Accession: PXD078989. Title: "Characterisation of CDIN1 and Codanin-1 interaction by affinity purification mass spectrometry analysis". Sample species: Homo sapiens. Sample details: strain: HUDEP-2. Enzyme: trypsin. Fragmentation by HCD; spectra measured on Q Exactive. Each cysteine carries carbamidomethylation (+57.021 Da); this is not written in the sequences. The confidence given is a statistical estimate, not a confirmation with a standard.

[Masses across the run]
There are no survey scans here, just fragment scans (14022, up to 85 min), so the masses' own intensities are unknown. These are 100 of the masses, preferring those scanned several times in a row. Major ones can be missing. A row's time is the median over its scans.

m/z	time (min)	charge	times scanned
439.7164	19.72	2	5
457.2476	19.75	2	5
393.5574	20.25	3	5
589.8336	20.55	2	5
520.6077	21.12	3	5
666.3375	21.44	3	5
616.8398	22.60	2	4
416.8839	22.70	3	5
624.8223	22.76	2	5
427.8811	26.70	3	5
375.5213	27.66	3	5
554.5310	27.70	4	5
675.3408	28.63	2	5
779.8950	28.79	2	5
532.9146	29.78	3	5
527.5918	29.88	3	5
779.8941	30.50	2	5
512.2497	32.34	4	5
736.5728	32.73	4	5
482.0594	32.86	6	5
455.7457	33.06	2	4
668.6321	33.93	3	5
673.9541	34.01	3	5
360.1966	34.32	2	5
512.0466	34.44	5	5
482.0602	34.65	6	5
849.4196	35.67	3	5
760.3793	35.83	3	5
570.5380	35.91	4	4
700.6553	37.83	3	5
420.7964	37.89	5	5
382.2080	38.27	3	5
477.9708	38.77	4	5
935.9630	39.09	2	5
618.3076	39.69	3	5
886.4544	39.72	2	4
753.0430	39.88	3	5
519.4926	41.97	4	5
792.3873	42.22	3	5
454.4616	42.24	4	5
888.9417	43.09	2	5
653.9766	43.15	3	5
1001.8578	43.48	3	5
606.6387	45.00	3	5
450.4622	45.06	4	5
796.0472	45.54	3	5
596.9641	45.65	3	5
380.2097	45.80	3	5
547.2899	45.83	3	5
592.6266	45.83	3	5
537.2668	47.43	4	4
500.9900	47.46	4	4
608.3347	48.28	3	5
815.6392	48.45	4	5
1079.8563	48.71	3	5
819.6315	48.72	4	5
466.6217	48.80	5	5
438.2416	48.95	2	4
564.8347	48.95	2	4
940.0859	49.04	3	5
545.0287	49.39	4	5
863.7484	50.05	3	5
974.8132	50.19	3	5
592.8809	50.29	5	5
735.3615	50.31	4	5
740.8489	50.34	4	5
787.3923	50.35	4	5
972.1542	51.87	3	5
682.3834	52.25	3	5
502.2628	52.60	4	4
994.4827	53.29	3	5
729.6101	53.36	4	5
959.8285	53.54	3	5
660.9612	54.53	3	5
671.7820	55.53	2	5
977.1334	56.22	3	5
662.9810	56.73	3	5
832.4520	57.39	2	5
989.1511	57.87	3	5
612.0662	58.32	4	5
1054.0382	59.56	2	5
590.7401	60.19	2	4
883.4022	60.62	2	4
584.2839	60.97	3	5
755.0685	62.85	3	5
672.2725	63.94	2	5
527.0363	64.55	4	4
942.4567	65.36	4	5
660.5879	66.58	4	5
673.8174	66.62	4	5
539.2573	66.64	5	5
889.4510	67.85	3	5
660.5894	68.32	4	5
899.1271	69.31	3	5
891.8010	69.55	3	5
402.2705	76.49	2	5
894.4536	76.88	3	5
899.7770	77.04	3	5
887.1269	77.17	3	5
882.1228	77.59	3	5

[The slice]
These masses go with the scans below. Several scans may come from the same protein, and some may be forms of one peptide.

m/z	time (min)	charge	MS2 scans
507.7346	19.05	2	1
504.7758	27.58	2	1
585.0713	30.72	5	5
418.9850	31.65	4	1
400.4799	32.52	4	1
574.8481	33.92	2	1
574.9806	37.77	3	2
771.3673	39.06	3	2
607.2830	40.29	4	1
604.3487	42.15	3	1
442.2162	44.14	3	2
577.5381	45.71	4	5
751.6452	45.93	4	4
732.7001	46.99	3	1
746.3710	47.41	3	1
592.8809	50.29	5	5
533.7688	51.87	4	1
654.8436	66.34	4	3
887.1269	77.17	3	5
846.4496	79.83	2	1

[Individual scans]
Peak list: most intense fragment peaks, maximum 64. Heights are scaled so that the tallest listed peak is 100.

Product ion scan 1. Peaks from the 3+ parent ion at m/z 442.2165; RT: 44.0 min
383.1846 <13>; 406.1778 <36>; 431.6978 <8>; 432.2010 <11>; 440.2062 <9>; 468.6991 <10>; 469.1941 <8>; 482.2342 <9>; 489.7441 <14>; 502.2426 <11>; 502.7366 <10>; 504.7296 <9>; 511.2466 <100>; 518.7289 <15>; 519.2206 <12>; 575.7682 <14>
Putative peptide: not identified

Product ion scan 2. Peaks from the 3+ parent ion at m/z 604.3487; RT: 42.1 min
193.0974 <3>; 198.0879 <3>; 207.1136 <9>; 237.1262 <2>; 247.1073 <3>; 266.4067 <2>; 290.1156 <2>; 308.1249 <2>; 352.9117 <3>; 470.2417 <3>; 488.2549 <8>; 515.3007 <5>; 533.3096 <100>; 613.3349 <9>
Putative peptide: EFVEKLKEKFSSALR
Conf.: 60%
Could also be: n/a
Peak assignments: {"533.3096": "y5", "515.3007": "y5-18"}

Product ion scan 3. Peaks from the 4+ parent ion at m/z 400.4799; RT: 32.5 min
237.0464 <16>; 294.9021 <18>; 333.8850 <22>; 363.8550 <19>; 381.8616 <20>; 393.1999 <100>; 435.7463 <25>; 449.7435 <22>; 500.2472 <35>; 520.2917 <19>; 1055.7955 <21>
Putative peptide: IRDDERLLQEALK
Conf.: 90%
Could also be: n/a
Peak assignments: {"393.1999": "b6^2", "500.2472": "b4", "449.7435": "b7^2"}

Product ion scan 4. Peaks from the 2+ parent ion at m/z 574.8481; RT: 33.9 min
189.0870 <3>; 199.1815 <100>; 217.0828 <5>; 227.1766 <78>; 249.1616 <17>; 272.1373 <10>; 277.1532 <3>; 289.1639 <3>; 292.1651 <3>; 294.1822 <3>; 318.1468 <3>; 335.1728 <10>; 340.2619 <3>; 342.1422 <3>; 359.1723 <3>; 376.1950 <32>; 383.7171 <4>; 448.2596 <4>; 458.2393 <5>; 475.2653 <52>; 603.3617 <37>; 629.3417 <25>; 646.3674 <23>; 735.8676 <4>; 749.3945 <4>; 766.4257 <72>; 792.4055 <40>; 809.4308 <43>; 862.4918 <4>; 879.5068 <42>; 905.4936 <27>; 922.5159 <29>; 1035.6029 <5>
Putative peptide: LLIYK[Carbamyl]VSNR
Conf.: 90%
Could also be: n/a
Peak assignments: {"199.1815": "a2", "227.1766": "b2", "475.2653": "y4", "809.4308": "y6", "792.4055": "y6-17", "376.1950": "y3", "922.5159": "y7", "905.4936": "y7-17", "629.3417": "y5-17", "646.3674": "y5", "335.1728": "int. YK[Carbamyl]", "272.1373": "y2-17", "1035.6029": "y8", "458.2393": "y4-17", "448.2596": "int. IYK[Carbamyl]", "289.1639": "y2", "340.2619": "b3", "359.1723": "y3-17"}

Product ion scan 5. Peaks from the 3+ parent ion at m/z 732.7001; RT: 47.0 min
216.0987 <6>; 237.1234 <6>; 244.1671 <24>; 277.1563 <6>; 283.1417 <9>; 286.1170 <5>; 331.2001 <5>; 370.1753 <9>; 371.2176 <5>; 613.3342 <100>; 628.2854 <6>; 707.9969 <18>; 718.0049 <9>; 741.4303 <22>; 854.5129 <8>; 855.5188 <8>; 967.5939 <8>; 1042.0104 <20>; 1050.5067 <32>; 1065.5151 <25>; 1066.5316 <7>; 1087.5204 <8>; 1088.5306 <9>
Putative peptide: unidentified

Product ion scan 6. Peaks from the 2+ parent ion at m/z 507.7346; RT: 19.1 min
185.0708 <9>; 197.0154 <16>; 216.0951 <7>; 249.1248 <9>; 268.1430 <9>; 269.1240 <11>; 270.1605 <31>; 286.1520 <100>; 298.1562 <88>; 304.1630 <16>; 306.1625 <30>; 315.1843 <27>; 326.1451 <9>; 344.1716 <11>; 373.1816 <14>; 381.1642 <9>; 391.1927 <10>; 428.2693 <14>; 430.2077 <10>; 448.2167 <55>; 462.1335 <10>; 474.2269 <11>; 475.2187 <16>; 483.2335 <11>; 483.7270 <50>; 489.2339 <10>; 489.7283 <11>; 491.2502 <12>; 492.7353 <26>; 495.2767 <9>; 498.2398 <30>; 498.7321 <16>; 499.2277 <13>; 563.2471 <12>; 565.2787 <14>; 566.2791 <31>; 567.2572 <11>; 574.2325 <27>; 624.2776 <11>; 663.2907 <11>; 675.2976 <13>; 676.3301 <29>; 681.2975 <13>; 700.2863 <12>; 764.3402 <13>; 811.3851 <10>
Putative peptide: WKIDGSER and an aluminium ion in place of three protons (+23.958 Da), position not fixed by the fragments
Conf.: 90%
Could also be: n/a
Peak assignments: {"286.1520": "y2-18", "298.1562": "b2-17", "448.2167": "y4", "315.1843": "b2", "304.1630": "y2", "197.0154": "int. D[Cation:Al]G", "498.7321": "precursor-18^2", "428.2693": "b3", "373.1816": "y3-18", "499.2277": "precursor-17^2", "700.2863": "y6", "567.2572": "b4", "624.2776": "b5", "430.2077": "y4-18", "391.1927": "y3", "216.0951": "y4-17^2"}

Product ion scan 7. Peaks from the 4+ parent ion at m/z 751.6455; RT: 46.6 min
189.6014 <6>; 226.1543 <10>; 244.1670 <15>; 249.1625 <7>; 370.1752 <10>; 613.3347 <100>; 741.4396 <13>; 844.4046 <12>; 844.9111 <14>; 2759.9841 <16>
Putative peptide: SAAGAAALALTVDLPPASSEARNSAFGFQGR
Conf.: 60%
Could also be: n/a
Peak assignments: {"613.3347": "b8"}

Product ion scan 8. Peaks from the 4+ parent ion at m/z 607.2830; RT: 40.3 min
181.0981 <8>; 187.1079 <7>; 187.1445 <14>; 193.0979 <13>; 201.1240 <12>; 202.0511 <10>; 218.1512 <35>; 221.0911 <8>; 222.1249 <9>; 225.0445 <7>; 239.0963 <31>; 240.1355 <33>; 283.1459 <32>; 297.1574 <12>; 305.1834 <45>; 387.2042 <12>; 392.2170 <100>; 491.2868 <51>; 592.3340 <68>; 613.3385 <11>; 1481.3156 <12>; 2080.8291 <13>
Putative peptide: VDYGTNYDYWGQGTTLTVSSAK
Conf.: 60%
Could also be: n/a
Peak assignments: {"392.2170": "y4", "592.3340": "y6", "491.2868": "y5", "305.1834": "y3", "218.1512": "y2", "201.1240": "y2-17", "187.1079": "a2"}

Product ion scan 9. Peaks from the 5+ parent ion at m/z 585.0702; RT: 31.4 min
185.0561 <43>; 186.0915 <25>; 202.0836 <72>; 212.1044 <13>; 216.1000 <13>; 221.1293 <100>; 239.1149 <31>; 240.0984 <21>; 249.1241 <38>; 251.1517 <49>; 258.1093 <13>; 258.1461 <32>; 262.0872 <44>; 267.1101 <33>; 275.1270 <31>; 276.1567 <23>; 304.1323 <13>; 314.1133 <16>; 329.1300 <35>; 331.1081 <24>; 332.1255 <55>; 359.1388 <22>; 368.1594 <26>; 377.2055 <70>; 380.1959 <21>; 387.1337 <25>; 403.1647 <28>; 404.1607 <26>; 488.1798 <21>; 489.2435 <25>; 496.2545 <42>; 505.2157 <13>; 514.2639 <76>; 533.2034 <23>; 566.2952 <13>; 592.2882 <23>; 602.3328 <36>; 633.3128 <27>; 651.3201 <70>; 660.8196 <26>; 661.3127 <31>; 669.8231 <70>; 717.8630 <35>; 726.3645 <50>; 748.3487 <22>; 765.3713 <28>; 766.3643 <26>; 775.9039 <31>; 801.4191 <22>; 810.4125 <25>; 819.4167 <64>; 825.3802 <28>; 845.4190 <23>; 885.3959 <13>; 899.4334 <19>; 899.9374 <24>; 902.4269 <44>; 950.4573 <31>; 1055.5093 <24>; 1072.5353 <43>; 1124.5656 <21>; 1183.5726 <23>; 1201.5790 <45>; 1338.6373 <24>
Putative peptide: SNW[Oxidation]EAGNTFTCSVLHEGLHNHHTEK
Conf.: 90%
Could also be: n/a
Peak assignments: {"514.2639": "y4", "202.0836": "b2", "669.8231": "y11^2", "377.2055": "y3", "651.3201": "y5", "819.4167": "y14^2", "332.1255": "int. W[Oxidation]E", "726.3645": "y12^2", "251.1517": "int. LH", "1201.5790": "y10", "262.0872": "int. TC", "902.4269": "y7", "185.0561": "b2-17", "1072.5353": "y9", "496.2545": "y4-18", "249.1241": "y4-17^2", "267.1101": "int. HE", "258.1461": "y2-18", "775.9039": "y13^2", "239.1149": "int. HT", "275.1270": "int. HH", "661.3127": "y11-17^2", "765.3713": "y6", "403.1647": "int. W[Oxidation]EA", "633.3128": "y5-18", "660.8196": "y11-18^2", "404.1607": "b3", "368.1594": "int. HTE", "387.1337": "b3-17", "810.4125": "y14-18^2", "1055.5093": "y9-17", "1338.6373": "y11", "899.9374": "y15^2 13C", "592.2882": "y10-18^2", "276.1567": "y2", "533.2034": "b4", "1183.5726": "y10-18", "748.3487": "y6-17", "240.0984": "int. EAG-18", "380.1959": "int. LHE", "899.4334": "y15^2", "314.1133": "int. W[Oxidation]E-18", "304.1323": "int. W[Oxidation]E-28", "216.1000": "int. NT", "505.2157": "int. HHTE", "885.3959": "y7-17", "258.1093": "int. EAG"}

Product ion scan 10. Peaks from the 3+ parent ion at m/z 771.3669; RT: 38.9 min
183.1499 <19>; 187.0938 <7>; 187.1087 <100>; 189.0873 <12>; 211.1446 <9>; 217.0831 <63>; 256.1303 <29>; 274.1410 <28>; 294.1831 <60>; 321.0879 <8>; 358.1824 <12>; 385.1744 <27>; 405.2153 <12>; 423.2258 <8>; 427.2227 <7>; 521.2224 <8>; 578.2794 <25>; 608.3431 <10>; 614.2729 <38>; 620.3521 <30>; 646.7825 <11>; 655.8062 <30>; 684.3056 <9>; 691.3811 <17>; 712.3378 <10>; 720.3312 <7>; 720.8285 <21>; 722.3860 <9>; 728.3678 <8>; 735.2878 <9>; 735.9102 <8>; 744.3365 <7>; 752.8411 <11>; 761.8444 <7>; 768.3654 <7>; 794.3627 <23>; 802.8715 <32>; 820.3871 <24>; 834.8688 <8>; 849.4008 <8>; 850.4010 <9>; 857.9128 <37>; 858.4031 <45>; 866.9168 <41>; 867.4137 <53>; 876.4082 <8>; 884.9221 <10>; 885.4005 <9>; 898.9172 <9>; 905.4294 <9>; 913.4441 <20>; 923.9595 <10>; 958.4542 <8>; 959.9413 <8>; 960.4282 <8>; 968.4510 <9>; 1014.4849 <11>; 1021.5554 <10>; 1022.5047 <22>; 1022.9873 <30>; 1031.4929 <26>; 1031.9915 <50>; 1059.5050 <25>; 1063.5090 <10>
Putative peptide: SVSELPIM[Oxidation]HQDWLNGKEFK with a calcium ion in place of two protons (+37.947 Da) (unlocalised)
Conf.: 90%
Could also be: n/a
Peak assignments: {"187.1087": "b2", "294.1831": "y2", "867.4137": "y14-64^2 13C", "866.9168": "y14-64^2", "256.1303": "b3-18", "274.1410": "b3", "385.1744": "b4-18", "405.2153": "y3-18", "358.1824": "int. PIM[Oxidation]", "608.3431": "y5", "1021.5554": "y8", "722.3860": "y6", "898.9172": "y14^2", "423.2258": "y3", "720.3312": "y11^2", "427.2227": "int. SELP"}

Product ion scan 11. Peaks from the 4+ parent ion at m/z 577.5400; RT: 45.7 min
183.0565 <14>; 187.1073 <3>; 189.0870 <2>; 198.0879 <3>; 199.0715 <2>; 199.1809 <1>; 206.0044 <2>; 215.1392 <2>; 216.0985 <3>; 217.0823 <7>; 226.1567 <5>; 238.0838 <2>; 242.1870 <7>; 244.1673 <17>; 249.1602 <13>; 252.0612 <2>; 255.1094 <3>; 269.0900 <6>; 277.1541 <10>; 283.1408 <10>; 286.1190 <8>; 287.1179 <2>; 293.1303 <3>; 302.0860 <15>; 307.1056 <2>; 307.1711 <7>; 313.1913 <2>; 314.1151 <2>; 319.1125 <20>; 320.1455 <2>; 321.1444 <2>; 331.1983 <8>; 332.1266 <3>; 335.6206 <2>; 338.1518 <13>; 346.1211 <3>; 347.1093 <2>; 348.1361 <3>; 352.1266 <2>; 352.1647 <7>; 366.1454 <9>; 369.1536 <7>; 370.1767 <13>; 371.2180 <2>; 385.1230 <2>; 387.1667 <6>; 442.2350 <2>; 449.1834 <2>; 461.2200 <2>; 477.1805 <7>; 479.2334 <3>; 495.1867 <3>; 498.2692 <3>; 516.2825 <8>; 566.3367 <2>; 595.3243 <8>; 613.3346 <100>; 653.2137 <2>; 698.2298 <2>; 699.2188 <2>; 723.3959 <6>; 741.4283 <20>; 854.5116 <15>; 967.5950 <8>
Putative peptide: ASQDVSTTVAWYQQKPGQSPK as its M+1 isotope
Conf.: 40%
Could also be: ASQDVSTTVAWYQ[Deamidated]QKPGQSPK (confidence 15%); ASQ[Deamidated]DVSTTVAWYQQKPGQSPK (confidence 15%); ASQDVSTTVAWYQQ[Deamidated]KPGQSPK (confidence 15%)
Peak assignments (first sequence): {"613.3346": "y6", "741.4283": "y7", "244.1673": "y2", "370.1767": "int. PGQS", "283.1408": "int. PGQ", "516.2825": "y5", "595.3243": "y6-18", "331.1983": "y3", "307.1711": "y6^2", "226.1567": "y2-18", "498.2692": "y5-18", "371.2180": "y7^2", "442.2350": "y4-17", "313.1913": "y3-18"}

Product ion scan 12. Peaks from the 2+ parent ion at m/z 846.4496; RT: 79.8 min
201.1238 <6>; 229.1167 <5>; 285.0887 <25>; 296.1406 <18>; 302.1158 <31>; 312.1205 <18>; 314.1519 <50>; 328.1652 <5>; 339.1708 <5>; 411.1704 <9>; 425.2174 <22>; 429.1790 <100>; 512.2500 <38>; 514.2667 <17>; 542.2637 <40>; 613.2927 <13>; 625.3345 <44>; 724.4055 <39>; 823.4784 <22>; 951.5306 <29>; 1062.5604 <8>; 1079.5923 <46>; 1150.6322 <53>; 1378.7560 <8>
Putative peptide: [Formyl]-VWDLAQQVVLSSYR
Conf.: 90%
Could also be: n/a
Peak assignments: {"429.1790": "b3", "1150.6322": "y10", "314.1519": "b2", "1079.5923": "y9", "625.3345": "y5", "542.2637": "b4", "724.4055": "y6", "512.2500": "y4", "302.1158": "int. WD", "951.5306": "y8", "823.4784": "y7", "425.2174": "y3", "296.1406": "b2-18", "514.2667": "a4", "411.1704": "b3-18", "1378.7560": "y12", "1062.5604": "y9-17", "201.1238": "int. LS", "328.1652": "int. AQQ"}

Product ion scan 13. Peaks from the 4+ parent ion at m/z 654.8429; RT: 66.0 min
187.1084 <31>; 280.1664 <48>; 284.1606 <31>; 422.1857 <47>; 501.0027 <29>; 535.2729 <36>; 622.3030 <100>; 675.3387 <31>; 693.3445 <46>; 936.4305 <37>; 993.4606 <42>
Putative peptide: [Acetyl]-DVVMTQTPLSLPVSLGDQASISCR
Conf.: 90%
Could also be: n/a
Peak assignments: {"622.3030": "y5", "422.1857": "y3", "693.3445": "y6", "993.4606": "y9", "936.4305": "y8", "535.2729": "y4", "675.3387": "y6-18", "187.1084": "int. VS"}

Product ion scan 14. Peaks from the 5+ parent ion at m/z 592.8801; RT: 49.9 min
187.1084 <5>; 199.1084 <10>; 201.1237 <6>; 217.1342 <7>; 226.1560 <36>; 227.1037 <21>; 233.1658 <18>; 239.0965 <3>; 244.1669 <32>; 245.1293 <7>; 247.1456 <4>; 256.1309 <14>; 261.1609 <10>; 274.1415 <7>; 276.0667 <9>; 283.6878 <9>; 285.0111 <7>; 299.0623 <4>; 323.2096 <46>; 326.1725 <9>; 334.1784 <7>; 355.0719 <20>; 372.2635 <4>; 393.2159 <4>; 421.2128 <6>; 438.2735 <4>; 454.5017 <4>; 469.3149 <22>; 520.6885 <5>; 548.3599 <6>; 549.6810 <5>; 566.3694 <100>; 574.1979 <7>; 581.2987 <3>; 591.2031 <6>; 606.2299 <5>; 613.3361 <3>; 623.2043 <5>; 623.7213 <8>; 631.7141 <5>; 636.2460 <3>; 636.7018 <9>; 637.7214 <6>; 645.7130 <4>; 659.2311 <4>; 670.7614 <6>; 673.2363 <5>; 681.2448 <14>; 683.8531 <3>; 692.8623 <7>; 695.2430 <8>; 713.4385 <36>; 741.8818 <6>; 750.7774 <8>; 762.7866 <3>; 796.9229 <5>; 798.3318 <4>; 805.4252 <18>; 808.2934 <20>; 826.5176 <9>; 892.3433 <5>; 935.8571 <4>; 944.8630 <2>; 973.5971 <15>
Putative peptide: DCGCKPCICTVPEVSSVFIFPPKPK, carrying a calcium ion in place of two protons (+37.947 Da) at an undetermined site
Conf.: 40%
Could also be: n/a
Peak assignments: {"566.3694": "y5", "323.2096": "int. PPK", "713.4385": "y6", "226.1560": "y2-18", "244.1669": "y2", "469.3149": "y4", "227.1037": "int. PE", "808.2934": "b13^2", "233.1658": "int. FI-28", "973.5971": "y8", "256.1309": "int. VSS-18", "199.1084": "int. PE-28", "261.1609": "int. FI", "283.6878": "y5^2", "636.7018": "b10-18^2", "326.1725": "int. VPE", "826.5176": "y7", "695.2430": "b11^2", "334.1784": "int. SVF", "245.1293": "int. FP", "274.1415": "int. VSS", "217.1342": "int. FP-28", "201.1237": "int. TV", "421.2128": "int. SSVF", "187.1084": "int. VS", "892.3433": "b15-18^2", "372.2635": "y3", "645.7130": "b10^2", "247.1456": "int. VF", "935.8571": "b16-18^2", "944.8630": "b16^2"}

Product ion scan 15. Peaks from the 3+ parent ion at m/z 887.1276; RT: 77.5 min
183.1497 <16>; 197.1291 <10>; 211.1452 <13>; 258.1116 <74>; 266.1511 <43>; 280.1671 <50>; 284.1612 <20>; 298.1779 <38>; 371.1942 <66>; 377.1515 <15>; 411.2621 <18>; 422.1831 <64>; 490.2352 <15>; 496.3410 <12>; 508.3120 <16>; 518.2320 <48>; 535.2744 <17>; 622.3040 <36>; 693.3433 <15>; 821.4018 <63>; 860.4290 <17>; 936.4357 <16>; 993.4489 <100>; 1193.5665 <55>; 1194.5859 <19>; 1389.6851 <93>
Putative peptide: none found

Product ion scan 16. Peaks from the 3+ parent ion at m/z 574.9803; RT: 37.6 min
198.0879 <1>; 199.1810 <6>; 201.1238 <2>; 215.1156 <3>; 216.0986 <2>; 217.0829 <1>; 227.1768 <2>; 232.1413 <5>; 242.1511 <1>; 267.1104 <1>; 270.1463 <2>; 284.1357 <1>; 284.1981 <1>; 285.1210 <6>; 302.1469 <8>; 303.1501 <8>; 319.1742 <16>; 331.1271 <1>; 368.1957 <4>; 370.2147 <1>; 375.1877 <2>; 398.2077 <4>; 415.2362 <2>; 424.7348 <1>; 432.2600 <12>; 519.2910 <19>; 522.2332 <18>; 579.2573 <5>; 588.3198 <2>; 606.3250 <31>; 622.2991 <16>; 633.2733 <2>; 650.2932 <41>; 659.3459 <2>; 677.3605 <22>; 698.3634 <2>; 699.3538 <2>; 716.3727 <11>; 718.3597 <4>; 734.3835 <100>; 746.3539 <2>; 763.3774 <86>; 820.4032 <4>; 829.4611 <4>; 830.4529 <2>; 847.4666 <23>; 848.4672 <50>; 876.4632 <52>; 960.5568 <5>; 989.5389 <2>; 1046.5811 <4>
Putative peptide: YRSDGALLLGASSLSGR
Conf.: 99%
Could also be: n/a
Peak assignments: {"734.3835": "y8", "763.3774": "b7", "876.4632": "b8", "848.4672": "a8", "650.2932": "b6", "606.3250": "y6", "847.4666": "y9", "677.3605": "y7", "519.2910": "y5", "522.2332": "b4", "622.2991": "a6", "319.1742": "y3", "432.2600": "y4", "716.3727": "y8-18", "303.1501": "b2-17", "302.1469": "y3-17", "199.1810": "int. LL-28", "232.1413": "y2", "579.2573": "b5", "960.5568": "y10", "829.4611": "y9-18", "215.1156": "y2-17", "201.1238": "int. SL", "633.2733": "b6-17", "989.5389": "b9", "746.3539": "b7-17", "216.0986": "int. GAS", "659.3459": "y7-18", "227.1768": "int. LL", "415.2362": "y4-17", "588.3198": "y6-18", "375.1877": "int. SSLS", "242.1511": "int. GAL", "331.1271": "int. SDGA", "198.0879": "int. GAS-18", "284.1981": "int. LLG"}

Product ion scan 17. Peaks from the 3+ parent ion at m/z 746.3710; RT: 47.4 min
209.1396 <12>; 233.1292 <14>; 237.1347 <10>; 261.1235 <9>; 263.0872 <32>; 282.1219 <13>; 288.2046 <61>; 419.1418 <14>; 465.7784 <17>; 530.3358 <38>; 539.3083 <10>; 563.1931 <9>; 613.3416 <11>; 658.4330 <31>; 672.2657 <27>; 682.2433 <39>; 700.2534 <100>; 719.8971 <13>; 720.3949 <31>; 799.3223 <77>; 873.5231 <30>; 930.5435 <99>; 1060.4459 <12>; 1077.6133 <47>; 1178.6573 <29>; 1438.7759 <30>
Putative peptide: no confident match

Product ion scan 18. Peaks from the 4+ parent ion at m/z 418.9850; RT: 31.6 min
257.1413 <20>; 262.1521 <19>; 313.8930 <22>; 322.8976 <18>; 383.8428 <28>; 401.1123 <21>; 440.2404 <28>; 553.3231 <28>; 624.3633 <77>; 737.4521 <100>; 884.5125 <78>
Putative peptide: VFKYNHFLAIHQR
Conf.: 90%
Could also be: n/a
Peak assignments: {"737.4521": "y6", "884.5125": "y7", "624.3633": "y5", "440.2404": "y3", "553.3231": "y4"}

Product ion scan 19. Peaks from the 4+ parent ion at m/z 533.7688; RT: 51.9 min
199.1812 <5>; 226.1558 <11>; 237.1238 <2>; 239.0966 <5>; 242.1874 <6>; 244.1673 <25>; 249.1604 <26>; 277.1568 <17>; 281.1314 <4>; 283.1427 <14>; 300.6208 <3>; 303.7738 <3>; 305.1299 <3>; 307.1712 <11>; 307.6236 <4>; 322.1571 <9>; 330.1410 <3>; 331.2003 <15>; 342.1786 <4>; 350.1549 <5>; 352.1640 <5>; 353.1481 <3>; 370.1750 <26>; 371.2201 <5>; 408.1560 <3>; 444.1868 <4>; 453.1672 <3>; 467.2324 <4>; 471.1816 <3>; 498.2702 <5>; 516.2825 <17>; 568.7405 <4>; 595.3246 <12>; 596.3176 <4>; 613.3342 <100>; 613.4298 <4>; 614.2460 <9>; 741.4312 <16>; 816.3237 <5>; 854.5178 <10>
Putative peptide: none found

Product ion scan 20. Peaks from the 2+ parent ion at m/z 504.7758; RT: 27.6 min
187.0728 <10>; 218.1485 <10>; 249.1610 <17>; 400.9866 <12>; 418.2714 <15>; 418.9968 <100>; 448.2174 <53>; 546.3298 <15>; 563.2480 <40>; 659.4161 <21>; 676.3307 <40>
Putative peptide: DAYLQSLAK
Conf.: 99%
Could also be: n/a
Peak assignments: {"659.4161": "y6", "418.2714": "y4", "546.3298": "y5", "187.0728": "b2", "218.1485": "y2"}

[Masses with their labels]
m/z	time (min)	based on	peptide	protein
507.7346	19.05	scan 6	WKIDGSER, carrying an aluminium ion in place of three protons (+23.958 Da) at an undetermined site	-
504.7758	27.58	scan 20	DAYLQSLAK	SURF6
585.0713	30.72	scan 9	SNW[Oxidation]EAGNTFTCSVLHEGLHNHHTEK	-
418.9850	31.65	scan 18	VFKYNHFLAIHQR	ZBTB24
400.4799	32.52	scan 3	IRDDERLLQEALK	SURF6
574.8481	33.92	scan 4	LLIYK[Carbamyl]VSNR	-
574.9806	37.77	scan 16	YRSDGALLLGASSLSGR	WDR77
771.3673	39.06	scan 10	SVSELPIM[Oxidation]HQDWLNGKEFK with a calcium ion in place of two protons (+37.947 Da) (unlocalised)	-
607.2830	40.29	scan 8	VDYGTNYDYWGQGTTLTVSSAK (uncertain)	-
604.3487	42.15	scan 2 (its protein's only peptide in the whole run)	EFVEKLKEKFSSALR (uncertain)	GTF3C1, if the peptide is right (rests on one peptide)
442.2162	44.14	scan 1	no label	-
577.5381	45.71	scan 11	ASQDVSTTVAWYQQKPGQSPK as its M+1 isotope (uncertain)	-
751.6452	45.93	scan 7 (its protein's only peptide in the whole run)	SAAGAAALALTVDLPPASSEARNSAFGFQGR (uncertain)	TNFSF9, if the peptide is right (rests on one peptide)
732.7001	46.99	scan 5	no label	-
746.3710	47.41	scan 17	no label	-
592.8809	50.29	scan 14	DCGCKPCICTVPEVSSVFIFPPKPK plus a calcium ion in place of two protons (+37.947 Da), site not determined (only a guess)	-
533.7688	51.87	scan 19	no label	-
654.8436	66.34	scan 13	[Acetyl]-DVVMTQTPLSLPVSLGDQASISCR	-
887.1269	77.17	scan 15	no label	-
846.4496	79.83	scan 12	[Formyl]-VWDLAQQVVLSSYR	WDR77

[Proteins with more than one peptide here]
- Scans 3 and 20: 2 peptides of Surfeit locus protein 6 (SURF6, O75683). These scans cover residues 8-16 and 282-294 of its 361 residues.
- Scans 12 and 16: 2 peptides of Methylosome protein WDR77 (WDR77, Q9BQA1). These scans cover residues 36-52 and 151-164 of its 342 residues.